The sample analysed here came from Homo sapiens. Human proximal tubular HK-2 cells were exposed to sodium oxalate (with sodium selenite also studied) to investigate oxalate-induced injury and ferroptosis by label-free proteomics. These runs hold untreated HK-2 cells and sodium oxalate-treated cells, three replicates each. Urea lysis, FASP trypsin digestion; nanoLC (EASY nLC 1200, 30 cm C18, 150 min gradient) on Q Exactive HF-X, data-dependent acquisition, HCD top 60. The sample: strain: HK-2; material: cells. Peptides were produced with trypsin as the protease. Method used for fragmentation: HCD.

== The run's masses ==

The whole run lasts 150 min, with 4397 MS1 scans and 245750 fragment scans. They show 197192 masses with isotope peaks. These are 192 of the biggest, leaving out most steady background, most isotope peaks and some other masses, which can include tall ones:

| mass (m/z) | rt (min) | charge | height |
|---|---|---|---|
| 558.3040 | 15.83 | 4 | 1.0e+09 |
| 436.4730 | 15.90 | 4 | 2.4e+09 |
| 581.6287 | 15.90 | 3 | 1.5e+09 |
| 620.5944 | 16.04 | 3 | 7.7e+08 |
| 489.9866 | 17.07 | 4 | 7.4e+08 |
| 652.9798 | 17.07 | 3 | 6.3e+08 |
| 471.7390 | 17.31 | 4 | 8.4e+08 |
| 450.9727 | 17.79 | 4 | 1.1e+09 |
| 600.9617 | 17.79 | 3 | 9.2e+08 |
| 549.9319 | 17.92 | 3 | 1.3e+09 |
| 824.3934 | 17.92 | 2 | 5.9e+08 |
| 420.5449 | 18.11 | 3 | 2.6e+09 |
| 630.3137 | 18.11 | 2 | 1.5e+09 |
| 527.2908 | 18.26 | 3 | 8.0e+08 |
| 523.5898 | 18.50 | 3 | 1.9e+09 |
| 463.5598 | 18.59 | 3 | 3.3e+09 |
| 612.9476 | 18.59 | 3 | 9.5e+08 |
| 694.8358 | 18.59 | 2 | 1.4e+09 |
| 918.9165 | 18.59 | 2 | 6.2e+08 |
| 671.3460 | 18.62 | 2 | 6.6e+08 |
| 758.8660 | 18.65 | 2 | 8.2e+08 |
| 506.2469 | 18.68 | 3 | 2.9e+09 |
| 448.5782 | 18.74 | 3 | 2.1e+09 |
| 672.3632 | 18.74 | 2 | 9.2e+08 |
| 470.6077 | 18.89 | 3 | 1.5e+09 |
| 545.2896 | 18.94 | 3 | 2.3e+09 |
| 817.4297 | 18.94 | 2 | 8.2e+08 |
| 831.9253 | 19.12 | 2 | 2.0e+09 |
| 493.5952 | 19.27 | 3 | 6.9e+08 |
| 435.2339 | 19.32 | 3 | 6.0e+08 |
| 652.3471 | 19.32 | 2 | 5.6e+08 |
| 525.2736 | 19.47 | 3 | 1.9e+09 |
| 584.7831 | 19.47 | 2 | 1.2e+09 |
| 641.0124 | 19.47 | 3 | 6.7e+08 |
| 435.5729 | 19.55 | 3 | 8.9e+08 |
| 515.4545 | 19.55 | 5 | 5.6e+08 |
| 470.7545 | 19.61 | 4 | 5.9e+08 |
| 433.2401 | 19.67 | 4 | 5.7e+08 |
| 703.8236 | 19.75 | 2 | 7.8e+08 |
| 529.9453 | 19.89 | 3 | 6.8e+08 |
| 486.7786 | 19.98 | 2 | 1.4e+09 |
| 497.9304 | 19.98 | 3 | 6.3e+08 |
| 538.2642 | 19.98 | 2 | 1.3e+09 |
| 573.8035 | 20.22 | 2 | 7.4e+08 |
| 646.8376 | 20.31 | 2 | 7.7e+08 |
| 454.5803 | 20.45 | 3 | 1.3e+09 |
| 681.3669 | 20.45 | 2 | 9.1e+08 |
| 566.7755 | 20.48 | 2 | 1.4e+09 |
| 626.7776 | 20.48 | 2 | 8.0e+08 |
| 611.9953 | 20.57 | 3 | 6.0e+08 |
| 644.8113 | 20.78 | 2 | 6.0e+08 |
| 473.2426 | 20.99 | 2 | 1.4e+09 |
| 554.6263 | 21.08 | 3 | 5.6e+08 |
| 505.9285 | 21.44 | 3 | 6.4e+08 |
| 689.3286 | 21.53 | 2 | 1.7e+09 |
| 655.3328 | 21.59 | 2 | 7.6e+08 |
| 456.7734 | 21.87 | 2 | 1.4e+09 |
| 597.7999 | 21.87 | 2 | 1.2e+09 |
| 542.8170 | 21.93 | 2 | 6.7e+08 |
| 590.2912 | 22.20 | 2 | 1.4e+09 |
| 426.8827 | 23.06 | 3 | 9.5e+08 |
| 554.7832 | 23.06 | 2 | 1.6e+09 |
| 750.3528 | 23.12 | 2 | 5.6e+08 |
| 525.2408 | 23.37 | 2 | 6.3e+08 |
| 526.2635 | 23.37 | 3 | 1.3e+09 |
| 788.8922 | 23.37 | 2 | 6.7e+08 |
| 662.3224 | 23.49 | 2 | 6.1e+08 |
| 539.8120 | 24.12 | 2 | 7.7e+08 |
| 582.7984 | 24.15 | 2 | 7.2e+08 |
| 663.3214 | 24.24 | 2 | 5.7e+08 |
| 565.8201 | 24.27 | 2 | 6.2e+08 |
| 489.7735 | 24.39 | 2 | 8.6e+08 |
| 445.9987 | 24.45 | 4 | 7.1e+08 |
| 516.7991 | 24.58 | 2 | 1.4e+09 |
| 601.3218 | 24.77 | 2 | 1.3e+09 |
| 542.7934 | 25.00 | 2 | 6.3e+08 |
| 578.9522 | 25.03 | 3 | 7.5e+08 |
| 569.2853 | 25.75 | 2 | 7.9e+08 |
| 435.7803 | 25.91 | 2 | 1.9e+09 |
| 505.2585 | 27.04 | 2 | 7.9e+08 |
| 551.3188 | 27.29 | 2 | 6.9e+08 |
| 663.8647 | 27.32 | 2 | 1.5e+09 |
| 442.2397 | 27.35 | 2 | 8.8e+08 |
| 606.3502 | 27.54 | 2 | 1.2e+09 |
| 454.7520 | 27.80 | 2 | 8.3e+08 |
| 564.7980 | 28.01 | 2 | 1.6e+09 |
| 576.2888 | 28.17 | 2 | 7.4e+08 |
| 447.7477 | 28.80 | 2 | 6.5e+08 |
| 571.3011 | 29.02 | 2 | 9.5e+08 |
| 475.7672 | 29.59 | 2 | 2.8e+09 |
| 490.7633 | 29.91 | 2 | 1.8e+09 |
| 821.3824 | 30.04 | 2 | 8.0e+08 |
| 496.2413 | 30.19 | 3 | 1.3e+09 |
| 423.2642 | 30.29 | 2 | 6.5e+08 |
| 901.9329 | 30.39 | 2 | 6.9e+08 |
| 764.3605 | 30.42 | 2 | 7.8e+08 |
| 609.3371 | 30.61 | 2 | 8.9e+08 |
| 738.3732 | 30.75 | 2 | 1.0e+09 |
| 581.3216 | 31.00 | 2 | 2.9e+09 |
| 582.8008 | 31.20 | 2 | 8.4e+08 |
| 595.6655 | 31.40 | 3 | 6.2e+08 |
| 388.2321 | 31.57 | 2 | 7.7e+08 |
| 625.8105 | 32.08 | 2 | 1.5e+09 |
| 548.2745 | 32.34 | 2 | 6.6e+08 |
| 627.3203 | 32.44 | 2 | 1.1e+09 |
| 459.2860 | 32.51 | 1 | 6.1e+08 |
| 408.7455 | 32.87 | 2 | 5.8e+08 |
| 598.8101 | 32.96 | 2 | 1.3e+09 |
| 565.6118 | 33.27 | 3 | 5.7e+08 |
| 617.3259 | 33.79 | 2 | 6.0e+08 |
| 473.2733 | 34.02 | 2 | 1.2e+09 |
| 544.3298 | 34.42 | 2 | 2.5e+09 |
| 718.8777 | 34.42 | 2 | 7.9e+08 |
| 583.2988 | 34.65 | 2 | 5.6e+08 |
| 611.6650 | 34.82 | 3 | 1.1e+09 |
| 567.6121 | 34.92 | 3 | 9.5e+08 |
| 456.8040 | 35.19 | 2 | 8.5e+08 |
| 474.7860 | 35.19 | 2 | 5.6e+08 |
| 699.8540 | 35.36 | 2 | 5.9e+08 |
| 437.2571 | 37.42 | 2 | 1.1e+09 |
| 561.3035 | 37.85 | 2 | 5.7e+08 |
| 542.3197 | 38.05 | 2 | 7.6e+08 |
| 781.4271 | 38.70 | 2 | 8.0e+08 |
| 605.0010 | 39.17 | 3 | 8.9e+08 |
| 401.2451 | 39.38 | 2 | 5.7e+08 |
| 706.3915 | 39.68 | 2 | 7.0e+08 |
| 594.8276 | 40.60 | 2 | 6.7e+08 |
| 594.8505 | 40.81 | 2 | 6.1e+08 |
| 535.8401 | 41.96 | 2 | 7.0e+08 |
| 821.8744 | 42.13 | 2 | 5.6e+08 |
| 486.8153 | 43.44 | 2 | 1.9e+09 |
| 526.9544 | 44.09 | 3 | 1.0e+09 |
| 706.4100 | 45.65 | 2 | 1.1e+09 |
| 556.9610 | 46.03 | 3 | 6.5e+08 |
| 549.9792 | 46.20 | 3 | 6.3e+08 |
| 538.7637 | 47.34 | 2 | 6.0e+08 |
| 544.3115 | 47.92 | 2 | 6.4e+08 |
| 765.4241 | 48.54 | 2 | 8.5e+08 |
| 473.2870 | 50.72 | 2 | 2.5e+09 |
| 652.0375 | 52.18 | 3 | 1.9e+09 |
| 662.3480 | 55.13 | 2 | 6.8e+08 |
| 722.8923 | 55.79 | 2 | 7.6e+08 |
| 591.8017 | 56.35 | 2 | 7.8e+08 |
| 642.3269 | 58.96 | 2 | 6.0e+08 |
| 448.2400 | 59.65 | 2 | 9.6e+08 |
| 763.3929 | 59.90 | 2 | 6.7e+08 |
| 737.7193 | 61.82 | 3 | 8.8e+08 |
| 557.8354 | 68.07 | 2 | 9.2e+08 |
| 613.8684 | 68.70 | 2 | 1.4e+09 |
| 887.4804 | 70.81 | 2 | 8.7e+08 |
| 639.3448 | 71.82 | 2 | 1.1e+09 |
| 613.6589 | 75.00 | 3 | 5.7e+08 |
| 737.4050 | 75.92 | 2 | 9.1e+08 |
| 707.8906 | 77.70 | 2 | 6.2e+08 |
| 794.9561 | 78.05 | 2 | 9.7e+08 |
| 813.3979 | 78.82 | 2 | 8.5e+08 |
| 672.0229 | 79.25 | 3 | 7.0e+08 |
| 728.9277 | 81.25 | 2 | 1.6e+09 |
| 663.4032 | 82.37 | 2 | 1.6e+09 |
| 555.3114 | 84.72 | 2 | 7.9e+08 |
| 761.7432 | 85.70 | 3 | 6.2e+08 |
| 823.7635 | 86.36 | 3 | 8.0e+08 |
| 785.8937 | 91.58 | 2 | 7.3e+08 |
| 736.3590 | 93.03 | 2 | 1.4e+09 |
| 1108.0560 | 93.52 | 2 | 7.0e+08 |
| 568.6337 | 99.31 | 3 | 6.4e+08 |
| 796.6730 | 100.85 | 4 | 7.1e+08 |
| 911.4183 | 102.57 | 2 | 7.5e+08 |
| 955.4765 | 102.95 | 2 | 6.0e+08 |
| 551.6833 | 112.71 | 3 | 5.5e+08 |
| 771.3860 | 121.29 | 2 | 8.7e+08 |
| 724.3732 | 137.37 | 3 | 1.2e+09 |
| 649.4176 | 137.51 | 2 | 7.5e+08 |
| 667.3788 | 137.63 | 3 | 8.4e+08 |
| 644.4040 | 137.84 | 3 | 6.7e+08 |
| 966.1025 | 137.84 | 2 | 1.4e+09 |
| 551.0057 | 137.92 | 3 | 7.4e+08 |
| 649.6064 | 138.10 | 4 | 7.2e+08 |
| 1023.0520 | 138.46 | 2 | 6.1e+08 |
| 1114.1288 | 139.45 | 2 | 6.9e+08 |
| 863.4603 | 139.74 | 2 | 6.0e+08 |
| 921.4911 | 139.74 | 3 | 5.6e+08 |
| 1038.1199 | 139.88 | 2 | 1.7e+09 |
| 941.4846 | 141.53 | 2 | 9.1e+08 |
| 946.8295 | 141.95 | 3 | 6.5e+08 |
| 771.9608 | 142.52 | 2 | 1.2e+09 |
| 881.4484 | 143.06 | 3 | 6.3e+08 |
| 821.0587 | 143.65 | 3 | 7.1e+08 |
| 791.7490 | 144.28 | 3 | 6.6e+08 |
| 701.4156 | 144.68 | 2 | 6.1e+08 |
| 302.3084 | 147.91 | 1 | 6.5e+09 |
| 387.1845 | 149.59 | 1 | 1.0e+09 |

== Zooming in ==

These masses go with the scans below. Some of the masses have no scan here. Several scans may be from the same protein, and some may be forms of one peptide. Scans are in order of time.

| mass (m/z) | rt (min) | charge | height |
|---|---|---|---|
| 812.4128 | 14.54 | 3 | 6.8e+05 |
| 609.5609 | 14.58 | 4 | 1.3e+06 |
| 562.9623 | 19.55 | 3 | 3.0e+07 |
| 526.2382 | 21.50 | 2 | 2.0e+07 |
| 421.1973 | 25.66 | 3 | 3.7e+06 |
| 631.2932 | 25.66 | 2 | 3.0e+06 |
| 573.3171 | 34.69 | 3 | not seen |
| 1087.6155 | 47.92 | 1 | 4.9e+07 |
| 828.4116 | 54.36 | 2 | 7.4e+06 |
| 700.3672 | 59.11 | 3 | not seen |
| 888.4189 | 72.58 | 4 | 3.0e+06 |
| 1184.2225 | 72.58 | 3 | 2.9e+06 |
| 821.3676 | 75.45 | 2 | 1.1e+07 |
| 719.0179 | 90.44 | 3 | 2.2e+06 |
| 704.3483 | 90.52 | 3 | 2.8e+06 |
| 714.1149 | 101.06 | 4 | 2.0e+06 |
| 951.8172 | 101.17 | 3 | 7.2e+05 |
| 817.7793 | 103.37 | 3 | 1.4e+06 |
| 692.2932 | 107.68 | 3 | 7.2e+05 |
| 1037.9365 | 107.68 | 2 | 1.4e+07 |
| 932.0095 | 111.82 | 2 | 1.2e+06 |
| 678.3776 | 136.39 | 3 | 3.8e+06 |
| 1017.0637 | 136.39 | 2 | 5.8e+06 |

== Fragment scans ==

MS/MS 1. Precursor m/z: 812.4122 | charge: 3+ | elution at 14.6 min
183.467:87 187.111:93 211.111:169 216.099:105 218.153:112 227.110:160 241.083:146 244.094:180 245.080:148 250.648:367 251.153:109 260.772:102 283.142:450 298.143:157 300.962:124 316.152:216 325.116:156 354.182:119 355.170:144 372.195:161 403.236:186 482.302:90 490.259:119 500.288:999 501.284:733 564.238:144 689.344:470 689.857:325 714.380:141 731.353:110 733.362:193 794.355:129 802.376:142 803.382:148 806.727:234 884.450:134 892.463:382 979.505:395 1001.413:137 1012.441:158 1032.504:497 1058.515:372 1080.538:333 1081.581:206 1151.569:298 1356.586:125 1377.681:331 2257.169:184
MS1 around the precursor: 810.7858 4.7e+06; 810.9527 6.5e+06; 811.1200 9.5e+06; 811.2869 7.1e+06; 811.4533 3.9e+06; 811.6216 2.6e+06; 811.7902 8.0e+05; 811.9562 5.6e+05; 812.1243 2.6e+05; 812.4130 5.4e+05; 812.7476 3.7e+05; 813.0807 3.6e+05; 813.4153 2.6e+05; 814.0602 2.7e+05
Peak assignments: 892.463 (y9); 979.505 (y10); 490.259 (y10++); 1080.538 (y11); 1151.569 (y12); 1377.681 (y14); 689.344 (y14++); 1032.504 (y21++); 244.094 (b2); 372.195 (b3); 884.450 (b8); 1058.515 (b10); 354.182 (b3-H2O); 216.099 (a2); 806.727 (precursor-NH3+++); 316.152 (internal SVE)
Best hit: NEKPTQSVSSPEATSGSTGSVEKK 0.90
From: Histone-lysine N-methyltransferase NSD3 (NSD3, Q9BZ95)

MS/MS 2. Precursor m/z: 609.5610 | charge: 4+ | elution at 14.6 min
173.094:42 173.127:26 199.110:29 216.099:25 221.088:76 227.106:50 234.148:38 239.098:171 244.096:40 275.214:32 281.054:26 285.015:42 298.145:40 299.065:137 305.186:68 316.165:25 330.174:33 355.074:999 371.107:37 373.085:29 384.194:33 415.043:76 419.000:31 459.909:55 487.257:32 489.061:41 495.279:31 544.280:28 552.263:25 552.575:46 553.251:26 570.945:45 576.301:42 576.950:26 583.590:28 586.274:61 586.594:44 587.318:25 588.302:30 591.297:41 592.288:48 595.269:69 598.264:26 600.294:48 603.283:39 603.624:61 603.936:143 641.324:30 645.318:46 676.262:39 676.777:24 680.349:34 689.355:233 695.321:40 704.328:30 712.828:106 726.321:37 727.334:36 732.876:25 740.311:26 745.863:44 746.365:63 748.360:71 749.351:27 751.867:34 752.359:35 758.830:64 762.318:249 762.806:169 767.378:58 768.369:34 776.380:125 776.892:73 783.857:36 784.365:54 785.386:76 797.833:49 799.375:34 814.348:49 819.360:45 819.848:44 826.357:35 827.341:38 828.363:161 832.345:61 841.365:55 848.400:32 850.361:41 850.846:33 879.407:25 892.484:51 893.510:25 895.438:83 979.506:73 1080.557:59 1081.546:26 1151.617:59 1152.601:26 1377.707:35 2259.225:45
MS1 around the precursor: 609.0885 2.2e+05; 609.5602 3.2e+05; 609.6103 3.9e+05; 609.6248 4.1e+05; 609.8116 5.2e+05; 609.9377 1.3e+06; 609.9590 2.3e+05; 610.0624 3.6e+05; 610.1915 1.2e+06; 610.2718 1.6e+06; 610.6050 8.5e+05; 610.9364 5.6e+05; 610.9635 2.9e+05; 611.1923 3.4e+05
The same neutral mass as scan 1, in a different charge state and at about the same time. The peaks in common include that scan's b2, y10, y11, y14 and y14++.
Peak assignments: 275.214 (y2); 892.484 (y9); 979.506 (y10); 1080.557 (y11); 1151.617 (y12); 576.301 (y12++); 1377.707 (y14); 689.355 (y14++); 459.909 (y14+++); 732.876 (y15++); 776.380 (y16++); 244.096 (b2); 785.386 (b7); 553.251 (b5-NH3); 680.349 (b6-H2O); 767.378 (b7-H2O); 768.369 (b7-NH3); 384.194 (b7-H2O++); 216.099 (a2)
Best hit: NEKPTQSVSSPEATSGSTGSVEKK 0.90
From: Histone-lysine N-methyltransferase NSD3 (NSD3, Q9BZ95)

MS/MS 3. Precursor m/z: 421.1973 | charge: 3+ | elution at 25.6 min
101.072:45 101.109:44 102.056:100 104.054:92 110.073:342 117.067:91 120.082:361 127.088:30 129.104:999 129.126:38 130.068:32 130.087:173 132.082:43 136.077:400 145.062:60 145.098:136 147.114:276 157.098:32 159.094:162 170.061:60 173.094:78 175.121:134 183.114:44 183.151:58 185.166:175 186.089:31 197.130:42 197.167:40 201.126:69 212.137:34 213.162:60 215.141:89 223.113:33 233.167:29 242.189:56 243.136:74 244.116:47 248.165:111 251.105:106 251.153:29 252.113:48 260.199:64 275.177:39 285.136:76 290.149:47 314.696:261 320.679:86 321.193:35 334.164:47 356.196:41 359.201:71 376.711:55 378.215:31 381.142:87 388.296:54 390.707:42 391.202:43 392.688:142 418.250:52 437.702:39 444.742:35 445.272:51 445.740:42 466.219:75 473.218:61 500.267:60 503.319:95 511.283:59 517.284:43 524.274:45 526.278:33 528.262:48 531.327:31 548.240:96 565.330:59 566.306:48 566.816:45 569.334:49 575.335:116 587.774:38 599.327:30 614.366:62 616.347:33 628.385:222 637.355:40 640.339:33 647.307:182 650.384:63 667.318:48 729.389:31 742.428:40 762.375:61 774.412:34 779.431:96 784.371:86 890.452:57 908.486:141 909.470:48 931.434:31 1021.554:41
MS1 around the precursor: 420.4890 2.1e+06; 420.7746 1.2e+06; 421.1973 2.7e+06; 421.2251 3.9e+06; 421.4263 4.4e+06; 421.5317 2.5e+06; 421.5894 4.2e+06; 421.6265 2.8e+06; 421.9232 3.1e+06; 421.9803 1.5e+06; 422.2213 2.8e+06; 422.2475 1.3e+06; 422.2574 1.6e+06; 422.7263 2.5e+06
Peak assignments: 175.121 (y1); 290.149 (y2); 548.240 (y4); 647.307 (y5); 784.371 (y6); 392.688 (y6++); 931.434 (y7); 466.219 (y7++); 587.774 (y9++); 145.062 (b2); 117.067 (a2); 102.056 (immonium E); 110.073 (immonium H); 120.082 (immonium F); 159.094 (immonium W)
Best hit: SGWFHVEEDR 0.98
From: 17S U2 SnRNP complex component HTATSF1 (HTATSF1, O43719)

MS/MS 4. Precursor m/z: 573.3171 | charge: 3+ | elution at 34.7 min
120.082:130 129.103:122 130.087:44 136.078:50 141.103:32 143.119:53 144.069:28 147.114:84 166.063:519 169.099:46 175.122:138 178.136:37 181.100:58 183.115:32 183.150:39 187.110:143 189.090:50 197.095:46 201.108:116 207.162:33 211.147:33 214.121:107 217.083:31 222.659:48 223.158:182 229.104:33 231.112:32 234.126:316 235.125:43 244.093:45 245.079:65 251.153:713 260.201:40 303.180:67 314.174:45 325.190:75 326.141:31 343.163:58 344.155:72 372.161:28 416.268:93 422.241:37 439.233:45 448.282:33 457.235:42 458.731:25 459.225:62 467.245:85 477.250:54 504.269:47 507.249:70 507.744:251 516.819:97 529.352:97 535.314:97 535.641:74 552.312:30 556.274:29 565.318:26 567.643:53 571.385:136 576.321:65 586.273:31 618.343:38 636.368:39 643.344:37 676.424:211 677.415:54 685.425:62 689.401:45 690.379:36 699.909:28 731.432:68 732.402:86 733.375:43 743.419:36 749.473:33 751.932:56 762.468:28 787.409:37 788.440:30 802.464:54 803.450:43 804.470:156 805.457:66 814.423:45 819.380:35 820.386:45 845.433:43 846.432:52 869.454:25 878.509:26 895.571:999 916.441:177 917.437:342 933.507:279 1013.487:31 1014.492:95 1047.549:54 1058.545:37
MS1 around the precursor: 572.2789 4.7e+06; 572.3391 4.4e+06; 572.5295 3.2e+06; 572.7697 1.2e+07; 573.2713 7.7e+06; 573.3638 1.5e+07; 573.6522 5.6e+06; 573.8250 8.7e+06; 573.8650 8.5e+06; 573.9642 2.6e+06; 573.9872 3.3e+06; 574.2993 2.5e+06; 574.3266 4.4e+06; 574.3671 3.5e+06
Peak assignments: 175.122 (y1); 787.409 (y9); 916.441 (y10); 458.731 (y10++); 618.343 (b4); 689.401 (b5); 802.464 (b6); 643.344 (b11++); 567.643 (precursor-NH3+++); 120.082 (immonium F)
Best hit: RFKWAIELSGPGGGSR 0.90
From: ER membrane protein complex subunit 4 (EMC4, Q5J8M3)

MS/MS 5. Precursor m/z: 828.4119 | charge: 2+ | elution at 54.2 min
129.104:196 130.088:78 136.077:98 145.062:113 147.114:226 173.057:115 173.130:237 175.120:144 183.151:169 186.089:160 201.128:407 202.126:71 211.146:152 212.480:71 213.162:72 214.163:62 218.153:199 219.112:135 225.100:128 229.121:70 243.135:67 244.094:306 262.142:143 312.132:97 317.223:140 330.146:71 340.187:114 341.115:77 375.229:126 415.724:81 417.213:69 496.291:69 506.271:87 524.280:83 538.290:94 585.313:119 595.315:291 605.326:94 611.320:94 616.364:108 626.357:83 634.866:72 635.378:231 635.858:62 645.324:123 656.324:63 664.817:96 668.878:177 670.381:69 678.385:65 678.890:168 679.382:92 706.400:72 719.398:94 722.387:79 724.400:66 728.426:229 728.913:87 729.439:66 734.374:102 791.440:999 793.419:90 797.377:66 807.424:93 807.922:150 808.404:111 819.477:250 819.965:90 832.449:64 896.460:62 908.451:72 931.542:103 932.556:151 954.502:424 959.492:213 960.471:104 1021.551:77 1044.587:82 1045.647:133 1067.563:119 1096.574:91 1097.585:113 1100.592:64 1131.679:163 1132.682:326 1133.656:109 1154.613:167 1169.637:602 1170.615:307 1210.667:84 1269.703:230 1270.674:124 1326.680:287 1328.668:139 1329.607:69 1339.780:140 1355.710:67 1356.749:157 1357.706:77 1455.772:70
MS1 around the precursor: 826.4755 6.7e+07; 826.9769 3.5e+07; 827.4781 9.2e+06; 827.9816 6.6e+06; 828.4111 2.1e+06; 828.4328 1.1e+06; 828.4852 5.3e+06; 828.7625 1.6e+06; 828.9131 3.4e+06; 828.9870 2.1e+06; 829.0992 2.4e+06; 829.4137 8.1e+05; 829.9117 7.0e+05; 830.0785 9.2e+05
Peak assignments: 147.114 (y1); 262.142 (y2); 375.229 (y3); 538.290 (y4); 595.315 (y5); 791.440 (y7); 954.502 (y8); 1067.563 (y9); 1154.613 (y10); 1326.680 (y12); 145.062 (b2); 330.146 (b4); 129.104 (y1-H2O); 130.088 (y1-NH3); 312.132 (b4-H2O); 136.077 (immonium Y)
Best hit: GSGQGDSLYPVGYLDK 0.99
From: ER membrane protein complex subunit 4 (EMC4, Q5J8M3)

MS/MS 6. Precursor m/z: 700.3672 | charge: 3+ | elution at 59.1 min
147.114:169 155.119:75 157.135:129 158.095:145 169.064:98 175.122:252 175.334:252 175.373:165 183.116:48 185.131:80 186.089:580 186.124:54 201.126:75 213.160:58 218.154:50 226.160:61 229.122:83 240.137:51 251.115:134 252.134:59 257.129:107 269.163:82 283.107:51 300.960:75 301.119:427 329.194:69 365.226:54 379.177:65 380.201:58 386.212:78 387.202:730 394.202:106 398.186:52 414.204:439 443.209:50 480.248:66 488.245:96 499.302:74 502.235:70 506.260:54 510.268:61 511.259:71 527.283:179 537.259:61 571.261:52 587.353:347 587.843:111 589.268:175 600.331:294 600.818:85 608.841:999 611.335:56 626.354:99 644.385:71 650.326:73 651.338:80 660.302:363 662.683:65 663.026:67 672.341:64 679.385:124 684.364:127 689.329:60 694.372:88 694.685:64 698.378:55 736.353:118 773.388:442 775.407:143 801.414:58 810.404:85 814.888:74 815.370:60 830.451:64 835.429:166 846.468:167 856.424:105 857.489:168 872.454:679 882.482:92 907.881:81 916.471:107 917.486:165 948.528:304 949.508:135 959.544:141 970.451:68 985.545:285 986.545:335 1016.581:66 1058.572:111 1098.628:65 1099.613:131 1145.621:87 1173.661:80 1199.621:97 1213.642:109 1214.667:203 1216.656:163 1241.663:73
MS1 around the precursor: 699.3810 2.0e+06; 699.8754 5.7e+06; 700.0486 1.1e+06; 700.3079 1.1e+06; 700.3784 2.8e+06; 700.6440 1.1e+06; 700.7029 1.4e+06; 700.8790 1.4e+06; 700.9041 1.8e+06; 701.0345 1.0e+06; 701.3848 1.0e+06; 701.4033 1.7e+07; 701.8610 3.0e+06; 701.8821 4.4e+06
Peak assignments: 147.114 (y1); 218.154 (y2); 365.226 (y3); 183.116 (y3++); 1241.663 (y10); 662.683 (y17+++); 251.115 (b2); 379.177 (b3); 537.259 (b5); 650.326 (b6); 394.202 (b7++); 480.248 (b9++); 201.126 (y2-NH3); 801.414 (y14-H2O++); 916.471 (y16-NH3++); 694.372 (precursor-H2O+++); 694.685 (precursor-NH3+++)
Best hit: [+42.0106]-AHQTGIHATEELKEFFAK 0.90
From: Twinfilin-2 (TWF2, Q6IBS0)

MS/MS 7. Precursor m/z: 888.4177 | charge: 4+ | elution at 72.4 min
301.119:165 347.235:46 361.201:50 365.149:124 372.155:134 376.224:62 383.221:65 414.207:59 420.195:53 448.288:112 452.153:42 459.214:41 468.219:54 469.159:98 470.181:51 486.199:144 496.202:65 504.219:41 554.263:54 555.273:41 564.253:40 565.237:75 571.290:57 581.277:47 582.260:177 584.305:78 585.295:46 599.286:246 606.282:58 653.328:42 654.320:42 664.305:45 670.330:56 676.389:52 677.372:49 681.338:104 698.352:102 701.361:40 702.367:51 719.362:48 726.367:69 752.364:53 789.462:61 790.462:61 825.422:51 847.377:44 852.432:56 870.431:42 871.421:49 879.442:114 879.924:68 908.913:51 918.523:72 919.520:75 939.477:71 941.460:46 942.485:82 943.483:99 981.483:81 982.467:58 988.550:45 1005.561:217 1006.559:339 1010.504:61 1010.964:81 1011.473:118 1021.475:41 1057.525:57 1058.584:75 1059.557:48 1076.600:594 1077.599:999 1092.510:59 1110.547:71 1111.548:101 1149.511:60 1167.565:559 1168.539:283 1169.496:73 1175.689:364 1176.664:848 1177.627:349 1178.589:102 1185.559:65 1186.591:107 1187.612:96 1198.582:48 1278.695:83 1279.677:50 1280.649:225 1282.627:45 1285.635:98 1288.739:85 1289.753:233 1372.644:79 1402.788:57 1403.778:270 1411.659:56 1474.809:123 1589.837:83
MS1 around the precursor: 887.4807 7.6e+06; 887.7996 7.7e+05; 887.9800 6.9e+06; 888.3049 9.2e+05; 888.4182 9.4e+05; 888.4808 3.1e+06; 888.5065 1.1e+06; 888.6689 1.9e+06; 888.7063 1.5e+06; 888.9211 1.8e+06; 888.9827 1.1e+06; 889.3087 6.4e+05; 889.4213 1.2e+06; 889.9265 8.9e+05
Peak assignments: 383.221 (y3); 726.367 (y6); 825.422 (y7); 939.477 (y8); 1010.504 (y9); 1111.548 (y10); 1198.582 (y11); 1285.635 (y12); 1372.644 (y13); 908.913 (y18++); 1010.964 (y20++); 1092.510 (y21++); 1149.511 (y22++); 982.467 (y28+++); 459.214 (b4); 606.282 (b5); 719.362 (b6); 701.361 (b6-H2O); 1011.473 (y20++ 13C)
Best hit: ITEDFIATYQANYGFSNDGASSSTANVEDVHAR 0.90
From: 17S U2 SnRNP complex component HTATSF1 (HTATSF1, O43719)

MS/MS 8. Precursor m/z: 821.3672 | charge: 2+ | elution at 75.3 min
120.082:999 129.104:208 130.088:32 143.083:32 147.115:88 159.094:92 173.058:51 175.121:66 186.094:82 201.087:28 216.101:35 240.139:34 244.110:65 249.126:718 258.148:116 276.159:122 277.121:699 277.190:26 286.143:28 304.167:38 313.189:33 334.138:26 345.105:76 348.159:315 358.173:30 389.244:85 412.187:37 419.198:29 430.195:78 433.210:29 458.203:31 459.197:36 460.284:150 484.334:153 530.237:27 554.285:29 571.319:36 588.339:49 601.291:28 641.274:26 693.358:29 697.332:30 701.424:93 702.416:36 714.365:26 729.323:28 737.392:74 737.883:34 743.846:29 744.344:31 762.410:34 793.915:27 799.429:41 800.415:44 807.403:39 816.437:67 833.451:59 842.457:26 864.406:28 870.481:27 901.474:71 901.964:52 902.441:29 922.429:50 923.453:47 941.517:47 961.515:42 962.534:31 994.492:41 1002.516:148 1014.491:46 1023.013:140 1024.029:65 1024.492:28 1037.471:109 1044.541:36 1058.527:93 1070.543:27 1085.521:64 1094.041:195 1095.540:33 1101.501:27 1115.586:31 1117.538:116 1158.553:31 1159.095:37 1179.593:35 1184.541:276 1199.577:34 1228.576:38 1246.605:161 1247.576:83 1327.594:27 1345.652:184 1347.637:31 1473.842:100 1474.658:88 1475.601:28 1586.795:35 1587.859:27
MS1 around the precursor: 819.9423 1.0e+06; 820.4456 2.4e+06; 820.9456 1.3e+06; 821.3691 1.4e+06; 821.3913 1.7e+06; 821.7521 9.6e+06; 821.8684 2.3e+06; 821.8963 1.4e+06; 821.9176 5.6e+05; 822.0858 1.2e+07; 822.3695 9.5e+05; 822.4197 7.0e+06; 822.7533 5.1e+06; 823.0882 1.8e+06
Peak assignments: 175.121 (y1); 304.167 (y2); 433.210 (y3); 693.358 (y5); 807.403 (y6); 922.429 (y7); 1037.471 (y8); 1184.541 (y9); 173.058 (b2); 345.105 (b4); 458.203 (b5); 286.143 (internal DGI); 120.082 (immonium F)
Best hit: GDDGIFDDNFIEER 0.99
From: Sorting nexin-3 (SNX3, O60493)

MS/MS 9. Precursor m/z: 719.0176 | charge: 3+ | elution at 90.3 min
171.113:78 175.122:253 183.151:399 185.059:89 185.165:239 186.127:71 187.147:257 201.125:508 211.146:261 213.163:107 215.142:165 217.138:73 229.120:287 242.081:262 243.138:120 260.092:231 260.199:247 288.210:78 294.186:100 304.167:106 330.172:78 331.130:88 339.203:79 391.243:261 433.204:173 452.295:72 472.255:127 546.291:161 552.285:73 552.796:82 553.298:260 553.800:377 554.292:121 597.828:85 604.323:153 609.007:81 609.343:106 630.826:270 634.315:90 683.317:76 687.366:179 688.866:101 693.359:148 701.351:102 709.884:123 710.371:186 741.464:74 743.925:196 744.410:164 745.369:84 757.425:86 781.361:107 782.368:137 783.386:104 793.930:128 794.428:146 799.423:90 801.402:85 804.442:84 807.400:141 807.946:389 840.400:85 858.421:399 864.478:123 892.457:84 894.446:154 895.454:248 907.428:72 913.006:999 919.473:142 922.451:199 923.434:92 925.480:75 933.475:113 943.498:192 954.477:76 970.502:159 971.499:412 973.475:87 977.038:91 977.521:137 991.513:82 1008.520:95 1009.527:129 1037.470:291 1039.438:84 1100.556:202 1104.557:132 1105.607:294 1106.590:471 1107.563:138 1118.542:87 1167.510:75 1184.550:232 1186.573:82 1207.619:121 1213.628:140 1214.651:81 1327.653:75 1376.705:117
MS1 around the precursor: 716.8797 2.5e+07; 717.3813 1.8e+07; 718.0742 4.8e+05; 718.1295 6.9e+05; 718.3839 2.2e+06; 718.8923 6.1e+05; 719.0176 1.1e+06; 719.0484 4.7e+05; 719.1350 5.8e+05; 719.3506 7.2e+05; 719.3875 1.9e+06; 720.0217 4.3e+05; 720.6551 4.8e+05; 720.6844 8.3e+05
Compared with scan 8, this peptide measures about 513.31 Da heavier. The peaks in common include that scan's y1, y2, y3, y5, y6, y8 and y9. Moved by the same mass: scan 8's b4 to 858.421 (b8 here), b5 to 971.499 (b9 here).
Peak assignments: 175.122 (y1); 304.167 (y2); 433.204 (y3); 546.291 (y4); 693.359 (y5); 807.400 (y6); 922.451 (y7); 1037.470 (y8); 1184.550 (y9); 211.146 (b2); 801.402 (b7); 858.421 (b8); 971.499 (b9); 1118.542 (b10); 1167.510 (y9-NH3); 783.386 (b7-H2O); 840.400 (b8-H2O); 954.477 (b9-NH3); 1100.556 (b10-H2O); 183.151 (a2)
Best hit: LPFRGDDGIFDDNFIEER 0.99
From: Sorting nexin-3 (SNX3, O60493)

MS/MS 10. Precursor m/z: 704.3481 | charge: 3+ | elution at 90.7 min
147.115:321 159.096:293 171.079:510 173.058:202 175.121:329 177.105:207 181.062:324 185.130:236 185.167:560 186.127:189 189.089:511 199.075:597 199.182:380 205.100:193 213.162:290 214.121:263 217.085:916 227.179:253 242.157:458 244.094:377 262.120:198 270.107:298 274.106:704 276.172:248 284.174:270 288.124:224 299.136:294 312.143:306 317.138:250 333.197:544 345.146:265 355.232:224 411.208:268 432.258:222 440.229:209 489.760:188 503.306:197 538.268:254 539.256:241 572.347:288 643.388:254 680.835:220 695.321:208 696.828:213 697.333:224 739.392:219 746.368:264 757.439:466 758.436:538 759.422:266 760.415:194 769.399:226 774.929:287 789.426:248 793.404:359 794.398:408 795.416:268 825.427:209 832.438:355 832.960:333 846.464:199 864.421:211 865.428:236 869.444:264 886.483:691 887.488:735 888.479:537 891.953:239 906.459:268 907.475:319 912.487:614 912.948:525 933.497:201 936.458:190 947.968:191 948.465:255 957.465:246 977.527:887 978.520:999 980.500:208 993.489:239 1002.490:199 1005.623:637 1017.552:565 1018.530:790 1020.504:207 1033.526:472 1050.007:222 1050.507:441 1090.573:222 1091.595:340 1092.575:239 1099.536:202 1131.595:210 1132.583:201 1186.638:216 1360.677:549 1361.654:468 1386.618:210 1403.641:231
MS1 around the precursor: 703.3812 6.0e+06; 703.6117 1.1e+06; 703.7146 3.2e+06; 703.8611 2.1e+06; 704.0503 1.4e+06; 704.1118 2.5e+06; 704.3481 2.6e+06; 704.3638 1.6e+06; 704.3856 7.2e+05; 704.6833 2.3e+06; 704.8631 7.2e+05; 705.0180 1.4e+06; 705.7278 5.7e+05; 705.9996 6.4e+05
Peak assignments: 147.115 (y1); 333.197 (y2); 432.258 (y3); 1005.623 (y8); 503.306 (y8++); 739.392 (y12++); 774.929 (y13++); 832.438 (y14++); 947.968 (y16++); 217.085 (b2); 288.124 (b3); 199.075 (b2-H2O); 270.107 (b3-H2O); 189.089 (a2); 948.465 (y16++ 13C)
Best hit: [+42.0106]-SSAC[+57.0215]DAGDHYPLHLLVWK 0.99
From: Ankyrin repeat domain-containing protein 13A (ANKRD13A, Q8IZ07)

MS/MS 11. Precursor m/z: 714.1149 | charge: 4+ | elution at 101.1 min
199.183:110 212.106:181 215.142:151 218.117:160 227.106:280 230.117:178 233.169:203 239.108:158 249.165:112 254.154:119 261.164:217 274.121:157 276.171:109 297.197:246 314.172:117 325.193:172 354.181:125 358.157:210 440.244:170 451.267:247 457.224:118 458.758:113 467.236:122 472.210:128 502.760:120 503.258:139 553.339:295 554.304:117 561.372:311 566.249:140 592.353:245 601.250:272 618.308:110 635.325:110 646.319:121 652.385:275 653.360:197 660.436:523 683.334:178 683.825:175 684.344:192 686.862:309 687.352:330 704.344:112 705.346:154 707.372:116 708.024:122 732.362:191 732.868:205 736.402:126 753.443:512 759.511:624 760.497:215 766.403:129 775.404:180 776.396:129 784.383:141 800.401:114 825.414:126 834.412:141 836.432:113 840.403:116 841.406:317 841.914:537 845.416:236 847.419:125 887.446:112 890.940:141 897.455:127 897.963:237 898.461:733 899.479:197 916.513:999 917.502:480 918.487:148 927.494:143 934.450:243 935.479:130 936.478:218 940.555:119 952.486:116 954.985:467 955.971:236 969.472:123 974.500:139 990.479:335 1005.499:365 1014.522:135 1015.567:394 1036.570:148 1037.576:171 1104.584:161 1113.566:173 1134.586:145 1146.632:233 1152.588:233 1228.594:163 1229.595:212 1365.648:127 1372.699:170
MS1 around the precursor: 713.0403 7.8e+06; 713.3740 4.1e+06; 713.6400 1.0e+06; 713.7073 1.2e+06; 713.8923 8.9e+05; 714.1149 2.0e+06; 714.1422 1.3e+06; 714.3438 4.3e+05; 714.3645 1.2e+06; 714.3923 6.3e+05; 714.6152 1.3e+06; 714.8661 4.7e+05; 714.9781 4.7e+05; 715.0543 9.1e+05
Peak assignments: 440.244 (y3); 652.385 (y5); 753.443 (y6); 916.513 (y7); 458.758 (y7++); 1015.567 (y8); 1146.632 (y9); 1372.699 (y11); 686.862 (y11++); 969.472 (b18++); 212.106 (y3-NH3++); 736.402 (y6-NH3); 899.479 (y7-NH3); 934.450 (b8-NH3); 467.236 (b8-H2O++); 1005.499 (b9-NH3); 502.760 (b9-H2O++); 503.258 (b9-NH3++); 646.319 (b12-H2O++); 732.362 (b14-H2O++); 845.416 (b16-H2O++); 451.267 (internal TVLH); 732.868 (b14-H2O++ 13C)
Best hit: QGWTVLHEAVSTGDPEMVYTVLQHR 0.90
From: Ankyrin repeat domain-containing protein 13A (ANKRD13A, Q8IZ07)

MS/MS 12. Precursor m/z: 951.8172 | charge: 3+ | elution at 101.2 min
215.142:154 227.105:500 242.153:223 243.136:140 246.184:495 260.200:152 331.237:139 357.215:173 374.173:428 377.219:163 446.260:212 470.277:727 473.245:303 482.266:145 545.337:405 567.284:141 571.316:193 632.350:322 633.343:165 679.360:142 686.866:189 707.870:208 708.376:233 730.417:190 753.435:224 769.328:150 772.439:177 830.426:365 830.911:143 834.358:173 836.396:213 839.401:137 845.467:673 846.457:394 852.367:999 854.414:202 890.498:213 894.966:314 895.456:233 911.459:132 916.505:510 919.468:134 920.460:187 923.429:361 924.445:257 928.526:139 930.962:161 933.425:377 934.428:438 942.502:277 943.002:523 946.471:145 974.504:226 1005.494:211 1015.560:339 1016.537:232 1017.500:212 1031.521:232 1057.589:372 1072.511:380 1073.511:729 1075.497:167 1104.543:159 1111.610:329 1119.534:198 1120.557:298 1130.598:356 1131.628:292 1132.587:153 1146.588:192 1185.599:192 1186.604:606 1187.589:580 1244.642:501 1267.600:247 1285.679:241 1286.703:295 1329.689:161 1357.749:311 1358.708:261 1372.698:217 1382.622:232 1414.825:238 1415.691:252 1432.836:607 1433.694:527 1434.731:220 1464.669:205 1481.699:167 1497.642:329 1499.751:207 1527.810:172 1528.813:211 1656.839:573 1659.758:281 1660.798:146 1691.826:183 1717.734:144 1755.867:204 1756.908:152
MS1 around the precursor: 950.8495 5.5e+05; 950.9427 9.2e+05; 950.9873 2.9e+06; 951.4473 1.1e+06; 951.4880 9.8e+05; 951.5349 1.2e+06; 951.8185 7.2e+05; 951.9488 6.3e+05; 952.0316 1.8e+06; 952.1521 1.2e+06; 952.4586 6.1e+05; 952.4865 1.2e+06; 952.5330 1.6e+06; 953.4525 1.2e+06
Same neutral mass as scan 11, in a different charge state and at about the same time. Shared peaks include that scan's y6, y7, y8, y11 and y11++.
Peak assignments: 753.435 (y6); 377.219 (y6++); 916.505 (y7); 1015.560 (y8); 1146.588 (y9); 1372.698 (y11); 686.866 (y11++); 1481.699 (b14); 854.414 (b16++); 934.428 (b8-NH3); 1005.494 (b9-NH3); 1104.543 (b10-NH3); 1464.669 (b14-NH3)
Best hit: QGWTVLHEAVSTGDPEMVYTVLQHR 0.60
From: Ankyrin repeat domain-containing protein 13A (ANKRD13A, Q8IZ07), if the peptide is right

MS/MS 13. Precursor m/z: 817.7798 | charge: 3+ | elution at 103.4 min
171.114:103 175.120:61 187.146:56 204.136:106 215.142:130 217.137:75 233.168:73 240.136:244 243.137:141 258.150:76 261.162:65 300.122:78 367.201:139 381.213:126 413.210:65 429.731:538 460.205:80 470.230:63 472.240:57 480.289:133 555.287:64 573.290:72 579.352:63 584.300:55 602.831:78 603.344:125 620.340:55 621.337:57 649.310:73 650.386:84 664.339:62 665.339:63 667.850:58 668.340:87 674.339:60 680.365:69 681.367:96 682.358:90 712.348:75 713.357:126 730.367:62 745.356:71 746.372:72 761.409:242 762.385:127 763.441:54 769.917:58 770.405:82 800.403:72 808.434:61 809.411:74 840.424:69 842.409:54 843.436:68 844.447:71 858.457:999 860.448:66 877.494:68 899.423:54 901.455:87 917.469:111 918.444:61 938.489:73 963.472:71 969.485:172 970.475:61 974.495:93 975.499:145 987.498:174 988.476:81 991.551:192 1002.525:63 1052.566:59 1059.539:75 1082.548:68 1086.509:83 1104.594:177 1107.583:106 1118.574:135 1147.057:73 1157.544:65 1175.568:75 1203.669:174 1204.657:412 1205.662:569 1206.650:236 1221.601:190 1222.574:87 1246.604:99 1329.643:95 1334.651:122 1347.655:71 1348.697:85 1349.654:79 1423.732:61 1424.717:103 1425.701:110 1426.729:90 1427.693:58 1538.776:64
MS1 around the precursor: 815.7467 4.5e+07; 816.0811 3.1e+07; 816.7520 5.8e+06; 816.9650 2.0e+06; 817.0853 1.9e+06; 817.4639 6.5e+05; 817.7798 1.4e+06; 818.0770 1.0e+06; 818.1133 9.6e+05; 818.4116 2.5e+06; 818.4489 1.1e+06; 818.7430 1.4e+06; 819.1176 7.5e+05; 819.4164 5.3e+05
Peak assignments: 204.136 (y2); 367.201 (y3); 480.289 (y4); 579.352 (y5); 650.386 (y6); 991.551 (y9); 603.344 (y11++); 1175.568 (b12); 1246.604 (b13); 1347.655 (b14); 674.339 (b14++); 901.455 (b18++); 1002.525 (y20-NH3++); 300.122 (b3-H2O); 413.210 (b4-H2O); 470.230 (b5-H2O); 1086.509 (b11-H2O); 1157.544 (b12-H2O); 1329.643 (b14-H2O); 665.339 (b14-H2O++)
Best hit: ESTLGPDHPAVAATLNNLAVLYGK 0.90
From: Kinesin light chain 4 (KLC4, Q9NSK0)
Likely also present: LGSSDILNYSGNLMEPPFQNQK, 3+, precursor 818.08. Ions: 171.114 (b2); 460.205 (b5); 573.290 (b6); 664.339 (y5); 963.472 (b9); 1334.651 (b13)

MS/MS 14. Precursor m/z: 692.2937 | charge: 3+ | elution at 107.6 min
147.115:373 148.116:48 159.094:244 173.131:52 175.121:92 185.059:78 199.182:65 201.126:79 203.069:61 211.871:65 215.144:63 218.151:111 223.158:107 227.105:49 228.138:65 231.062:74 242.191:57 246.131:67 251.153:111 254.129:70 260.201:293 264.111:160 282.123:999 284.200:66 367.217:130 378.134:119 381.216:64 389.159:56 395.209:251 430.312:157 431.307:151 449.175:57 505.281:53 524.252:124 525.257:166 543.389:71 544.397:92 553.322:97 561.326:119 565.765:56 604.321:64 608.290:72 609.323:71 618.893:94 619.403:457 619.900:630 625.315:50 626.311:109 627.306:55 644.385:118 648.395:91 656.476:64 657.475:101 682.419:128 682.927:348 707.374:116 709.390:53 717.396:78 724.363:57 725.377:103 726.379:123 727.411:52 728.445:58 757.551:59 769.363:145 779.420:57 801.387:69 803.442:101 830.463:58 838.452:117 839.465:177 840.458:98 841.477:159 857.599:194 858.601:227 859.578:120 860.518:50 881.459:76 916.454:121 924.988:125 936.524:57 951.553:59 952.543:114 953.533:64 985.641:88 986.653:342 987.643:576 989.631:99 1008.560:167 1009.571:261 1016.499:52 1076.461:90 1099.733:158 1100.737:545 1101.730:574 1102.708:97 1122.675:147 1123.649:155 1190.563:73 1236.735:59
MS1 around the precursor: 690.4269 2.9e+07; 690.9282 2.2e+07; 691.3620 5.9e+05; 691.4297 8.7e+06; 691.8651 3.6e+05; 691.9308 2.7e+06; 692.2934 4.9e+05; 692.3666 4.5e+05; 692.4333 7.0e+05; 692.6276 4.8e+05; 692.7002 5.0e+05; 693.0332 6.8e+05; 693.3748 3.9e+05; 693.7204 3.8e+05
Peak assignments: 147.115 (y1); 218.151 (y2); 381.216 (y3); 609.323 (y5); 769.363 (y6); 1076.461 (y8); 231.062 (b2); 378.134 (b3); 449.175 (b4); 201.126 (y2-NH3); 203.069 (a2)
Best hit: DDFAYC[+57.0215]LNC[+57.0215]FC[+57.0215]DLYAK 0.90
From: Four and a half LIM domains protein 2 (FHL2, Q14192)

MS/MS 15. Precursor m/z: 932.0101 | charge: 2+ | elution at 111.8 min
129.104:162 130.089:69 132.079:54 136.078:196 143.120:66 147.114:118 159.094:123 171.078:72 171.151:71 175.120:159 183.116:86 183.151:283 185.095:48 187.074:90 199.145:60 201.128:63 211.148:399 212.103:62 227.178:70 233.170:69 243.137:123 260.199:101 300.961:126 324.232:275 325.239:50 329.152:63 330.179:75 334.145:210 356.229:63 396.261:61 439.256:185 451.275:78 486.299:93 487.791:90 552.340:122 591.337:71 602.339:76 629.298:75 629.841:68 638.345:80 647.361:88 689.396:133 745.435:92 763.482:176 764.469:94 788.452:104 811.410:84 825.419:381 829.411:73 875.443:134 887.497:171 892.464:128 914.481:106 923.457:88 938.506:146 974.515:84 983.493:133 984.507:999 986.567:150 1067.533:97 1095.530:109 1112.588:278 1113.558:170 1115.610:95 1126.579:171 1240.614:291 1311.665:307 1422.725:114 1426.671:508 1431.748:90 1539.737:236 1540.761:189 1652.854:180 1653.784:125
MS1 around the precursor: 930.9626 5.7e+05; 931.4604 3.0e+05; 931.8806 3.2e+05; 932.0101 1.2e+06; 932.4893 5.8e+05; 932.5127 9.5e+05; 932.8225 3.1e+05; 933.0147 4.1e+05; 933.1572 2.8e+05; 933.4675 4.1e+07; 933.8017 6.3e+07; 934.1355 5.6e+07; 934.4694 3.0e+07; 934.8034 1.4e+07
Peak assignments: 175.120 (y1); 451.275 (y3); 984.507 (y7); 1240.614 (y9); 1311.665 (y10); 1426.671 (y11); 1539.737 (y12); 1652.854 (y13); 875.443 (y14++); 211.148 (b2); 324.232 (b3); 552.340 (b5); 1095.530 (y8-NH3); 183.151 (a2); 439.256 (internal PLLD); 136.078 (immonium Y)
Best hit: LPLLDAQQPC[+57.0215]YLLYR 0.99
From: Twinfilin-2 (TWF2, Q6IBS0)

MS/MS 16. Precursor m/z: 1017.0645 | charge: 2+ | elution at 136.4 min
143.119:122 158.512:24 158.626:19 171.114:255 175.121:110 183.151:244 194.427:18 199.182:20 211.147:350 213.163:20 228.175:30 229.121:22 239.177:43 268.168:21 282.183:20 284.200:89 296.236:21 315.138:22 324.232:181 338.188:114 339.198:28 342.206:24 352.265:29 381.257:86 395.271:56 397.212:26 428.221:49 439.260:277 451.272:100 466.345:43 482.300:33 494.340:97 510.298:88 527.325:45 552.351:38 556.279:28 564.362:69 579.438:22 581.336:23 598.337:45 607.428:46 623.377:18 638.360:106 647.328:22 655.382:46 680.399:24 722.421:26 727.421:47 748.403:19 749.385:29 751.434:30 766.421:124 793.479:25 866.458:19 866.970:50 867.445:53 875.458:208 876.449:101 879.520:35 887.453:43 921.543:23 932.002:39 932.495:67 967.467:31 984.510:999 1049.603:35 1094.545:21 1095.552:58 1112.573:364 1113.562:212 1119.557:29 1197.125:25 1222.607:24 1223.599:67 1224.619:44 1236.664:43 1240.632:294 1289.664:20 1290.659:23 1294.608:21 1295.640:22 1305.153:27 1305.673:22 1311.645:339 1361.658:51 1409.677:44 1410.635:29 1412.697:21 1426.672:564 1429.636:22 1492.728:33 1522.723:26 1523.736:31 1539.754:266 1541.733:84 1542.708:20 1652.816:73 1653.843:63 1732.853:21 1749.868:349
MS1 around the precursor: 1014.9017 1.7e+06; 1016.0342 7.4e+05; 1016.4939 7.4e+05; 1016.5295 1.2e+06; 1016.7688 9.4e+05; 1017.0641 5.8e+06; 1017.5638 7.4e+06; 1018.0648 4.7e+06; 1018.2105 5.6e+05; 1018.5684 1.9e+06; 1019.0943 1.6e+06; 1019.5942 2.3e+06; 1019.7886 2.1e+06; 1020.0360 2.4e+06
Compared with scan 15, the neutral mass is about 170.11 Da heavier. The peaks in common include scan 15's y1, y3, y7, y9, y10, y11, y12 and y14++. Shifted by that mass: scan 15's b2 to 381.257 (b4 here), b3 to 494.340 (b5 here).
Peak assignments: 175.121 (y1); 338.188 (y2); 451.272 (y3); 564.362 (y4); 727.421 (y5); 887.453 (y6); 984.510 (y7); 1112.573 (y8); 1240.632 (y9); 1311.645 (y10); 1426.672 (y11); 1539.754 (y12); 1652.816 (y13); 1749.868 (y14); 875.458 (y14++); 932.002 (y15++); 171.114 (b2); 284.200 (b3); 381.257 (b4); 494.340 (b5); 607.428 (b6); 793.479 (b8); 921.543 (b9); 1049.603 (b10); 967.467 (y7-NH3); 1095.552 (y8-NH3); 1223.599 (y9-NH3); 1294.608 (y10-NH3); 1409.677 (y11-NH3); 1522.723 (y12-NH3); 1732.853 (y14-NH3); 866.458 (y14-H2O++); 1289.664 (b12-NH3); 143.119 (a2); 466.345 (a5); 183.151 (internal LP-CO); 211.147 (internal LP); 213.163 (internal VL); 229.121 (internal LD); 324.232 (internal LPL); 342.206 (internal LLD); 428.221 (internal LDAQ); 439.260 (internal PLLD); 510.298 (internal PLLDA); 638.360 (internal PLLDAQ); 647.328 (internal PC[+57.0215]YLL); 932.495 (y15++ 13C); 1290.659 (b12-NH3 13C); 1523.736 (y12-NH3 13C)
Best hit: AVLPLLDAQQPC[+57.0215]YLLYR 0.99
From: Twinfilin-2 (TWF2, Q6IBS0)

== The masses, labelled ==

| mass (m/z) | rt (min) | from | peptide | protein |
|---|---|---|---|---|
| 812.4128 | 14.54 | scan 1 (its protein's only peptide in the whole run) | NEKPTQSVSSPEATSGSTGSVEKK | NSD3 (rests on one peptide) |
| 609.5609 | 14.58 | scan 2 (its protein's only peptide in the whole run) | NEKPTQSVSSPEATSGSTGSVEKK | NSD3 (rests on one peptide) |
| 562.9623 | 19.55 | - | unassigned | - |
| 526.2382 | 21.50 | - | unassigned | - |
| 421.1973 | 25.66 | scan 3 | SGWFHVEEDR | HTATSF1 |
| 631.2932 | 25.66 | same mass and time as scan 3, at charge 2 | SGWFHVEEDR | HTATSF1 |
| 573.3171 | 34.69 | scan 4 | RFKWAIELSGPGGGSR | EMC4 |
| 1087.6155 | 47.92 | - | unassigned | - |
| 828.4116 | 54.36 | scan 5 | GSGQGDSLYPVGYLDK | EMC4 |
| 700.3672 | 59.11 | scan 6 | [+42.0106]-AHQTGIHATEELKEFFAK | TWF2 |
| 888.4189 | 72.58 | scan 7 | ITEDFIATYQANYGFSNDGASSSTANVEDVHAR | HTATSF1 |
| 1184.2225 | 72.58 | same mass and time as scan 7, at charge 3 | ITEDFIATYQANYGFSNDGASSSTANVEDVHAR | HTATSF1 |
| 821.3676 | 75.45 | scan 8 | GDDGIFDDNFIEER | SNX3 |
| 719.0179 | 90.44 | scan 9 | LPFRGDDGIFDDNFIEER | SNX3 |
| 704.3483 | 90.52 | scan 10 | [+42.0106]-SSAC[+57.0215]DAGDHYPLHLLVWK | ANKRD13A |
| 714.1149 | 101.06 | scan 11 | QGWTVLHEAVSTGDPEMVYTVLQHR | ANKRD13A |
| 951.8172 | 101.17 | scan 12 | QGWTVLHEAVSTGDPEMVYTVLQHR (uncertain) | ANKRD13A, if the peptide is right |
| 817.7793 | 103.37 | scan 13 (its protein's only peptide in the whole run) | ESTLGPDHPAVAATLNNLAVLYGK | KLC4 (rests on one peptide) |
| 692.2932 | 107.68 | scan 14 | DDFAYC[+57.0215]LNC[+57.0215]FC[+57.0215]DLYAK | FHL2 |
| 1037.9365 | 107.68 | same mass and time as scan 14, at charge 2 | DDFAYC[+57.0215]LNC[+57.0215]FC[+57.0215]DLYAK | FHL2 |
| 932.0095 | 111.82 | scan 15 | LPLLDAQQPC[+57.0215]YLLYR | TWF2 |
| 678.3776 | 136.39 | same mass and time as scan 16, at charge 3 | AVLPLLDAQQPC[+57.0215]YLLYR | TWF2 |
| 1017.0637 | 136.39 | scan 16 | AVLPLLDAQQPC[+57.0215]YLLYR | TWF2 |

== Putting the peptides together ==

- Scans 3 and 7: 2 peptides of 17S U2 SnRNP complex component HTATSF1 (HTATSF1, O43719). These scans cover residues 63-95 and 122-131 of its 755 residues.
- Scans 4 and 5: 2 peptides of ER membrane protein complex subunit 4 (EMC4, Q5J8M3). These scans cover residues 14-29 and 35-50 of its 183 residues.
- Scans 6, 15 and 16: 3 peptides of Twinfilin-2 (TWF2, Q6IBS0). These scans cover residues 2-19 and 56-72 of its 349 residues.
- Scans 8 and 9: 2 peptides of Sorting nexin-3 (SNX3, O60493). These scans cover residues 101-118 of its 162 residues.
- Scans 10 and 11: 2 peptides of Ankyrin repeat domain-containing protein 13A (ANKRD13A, Q8IZ07). These scans cover residues 2-19 and 73-97 of its 590 residues. Scan 12 may belong here too.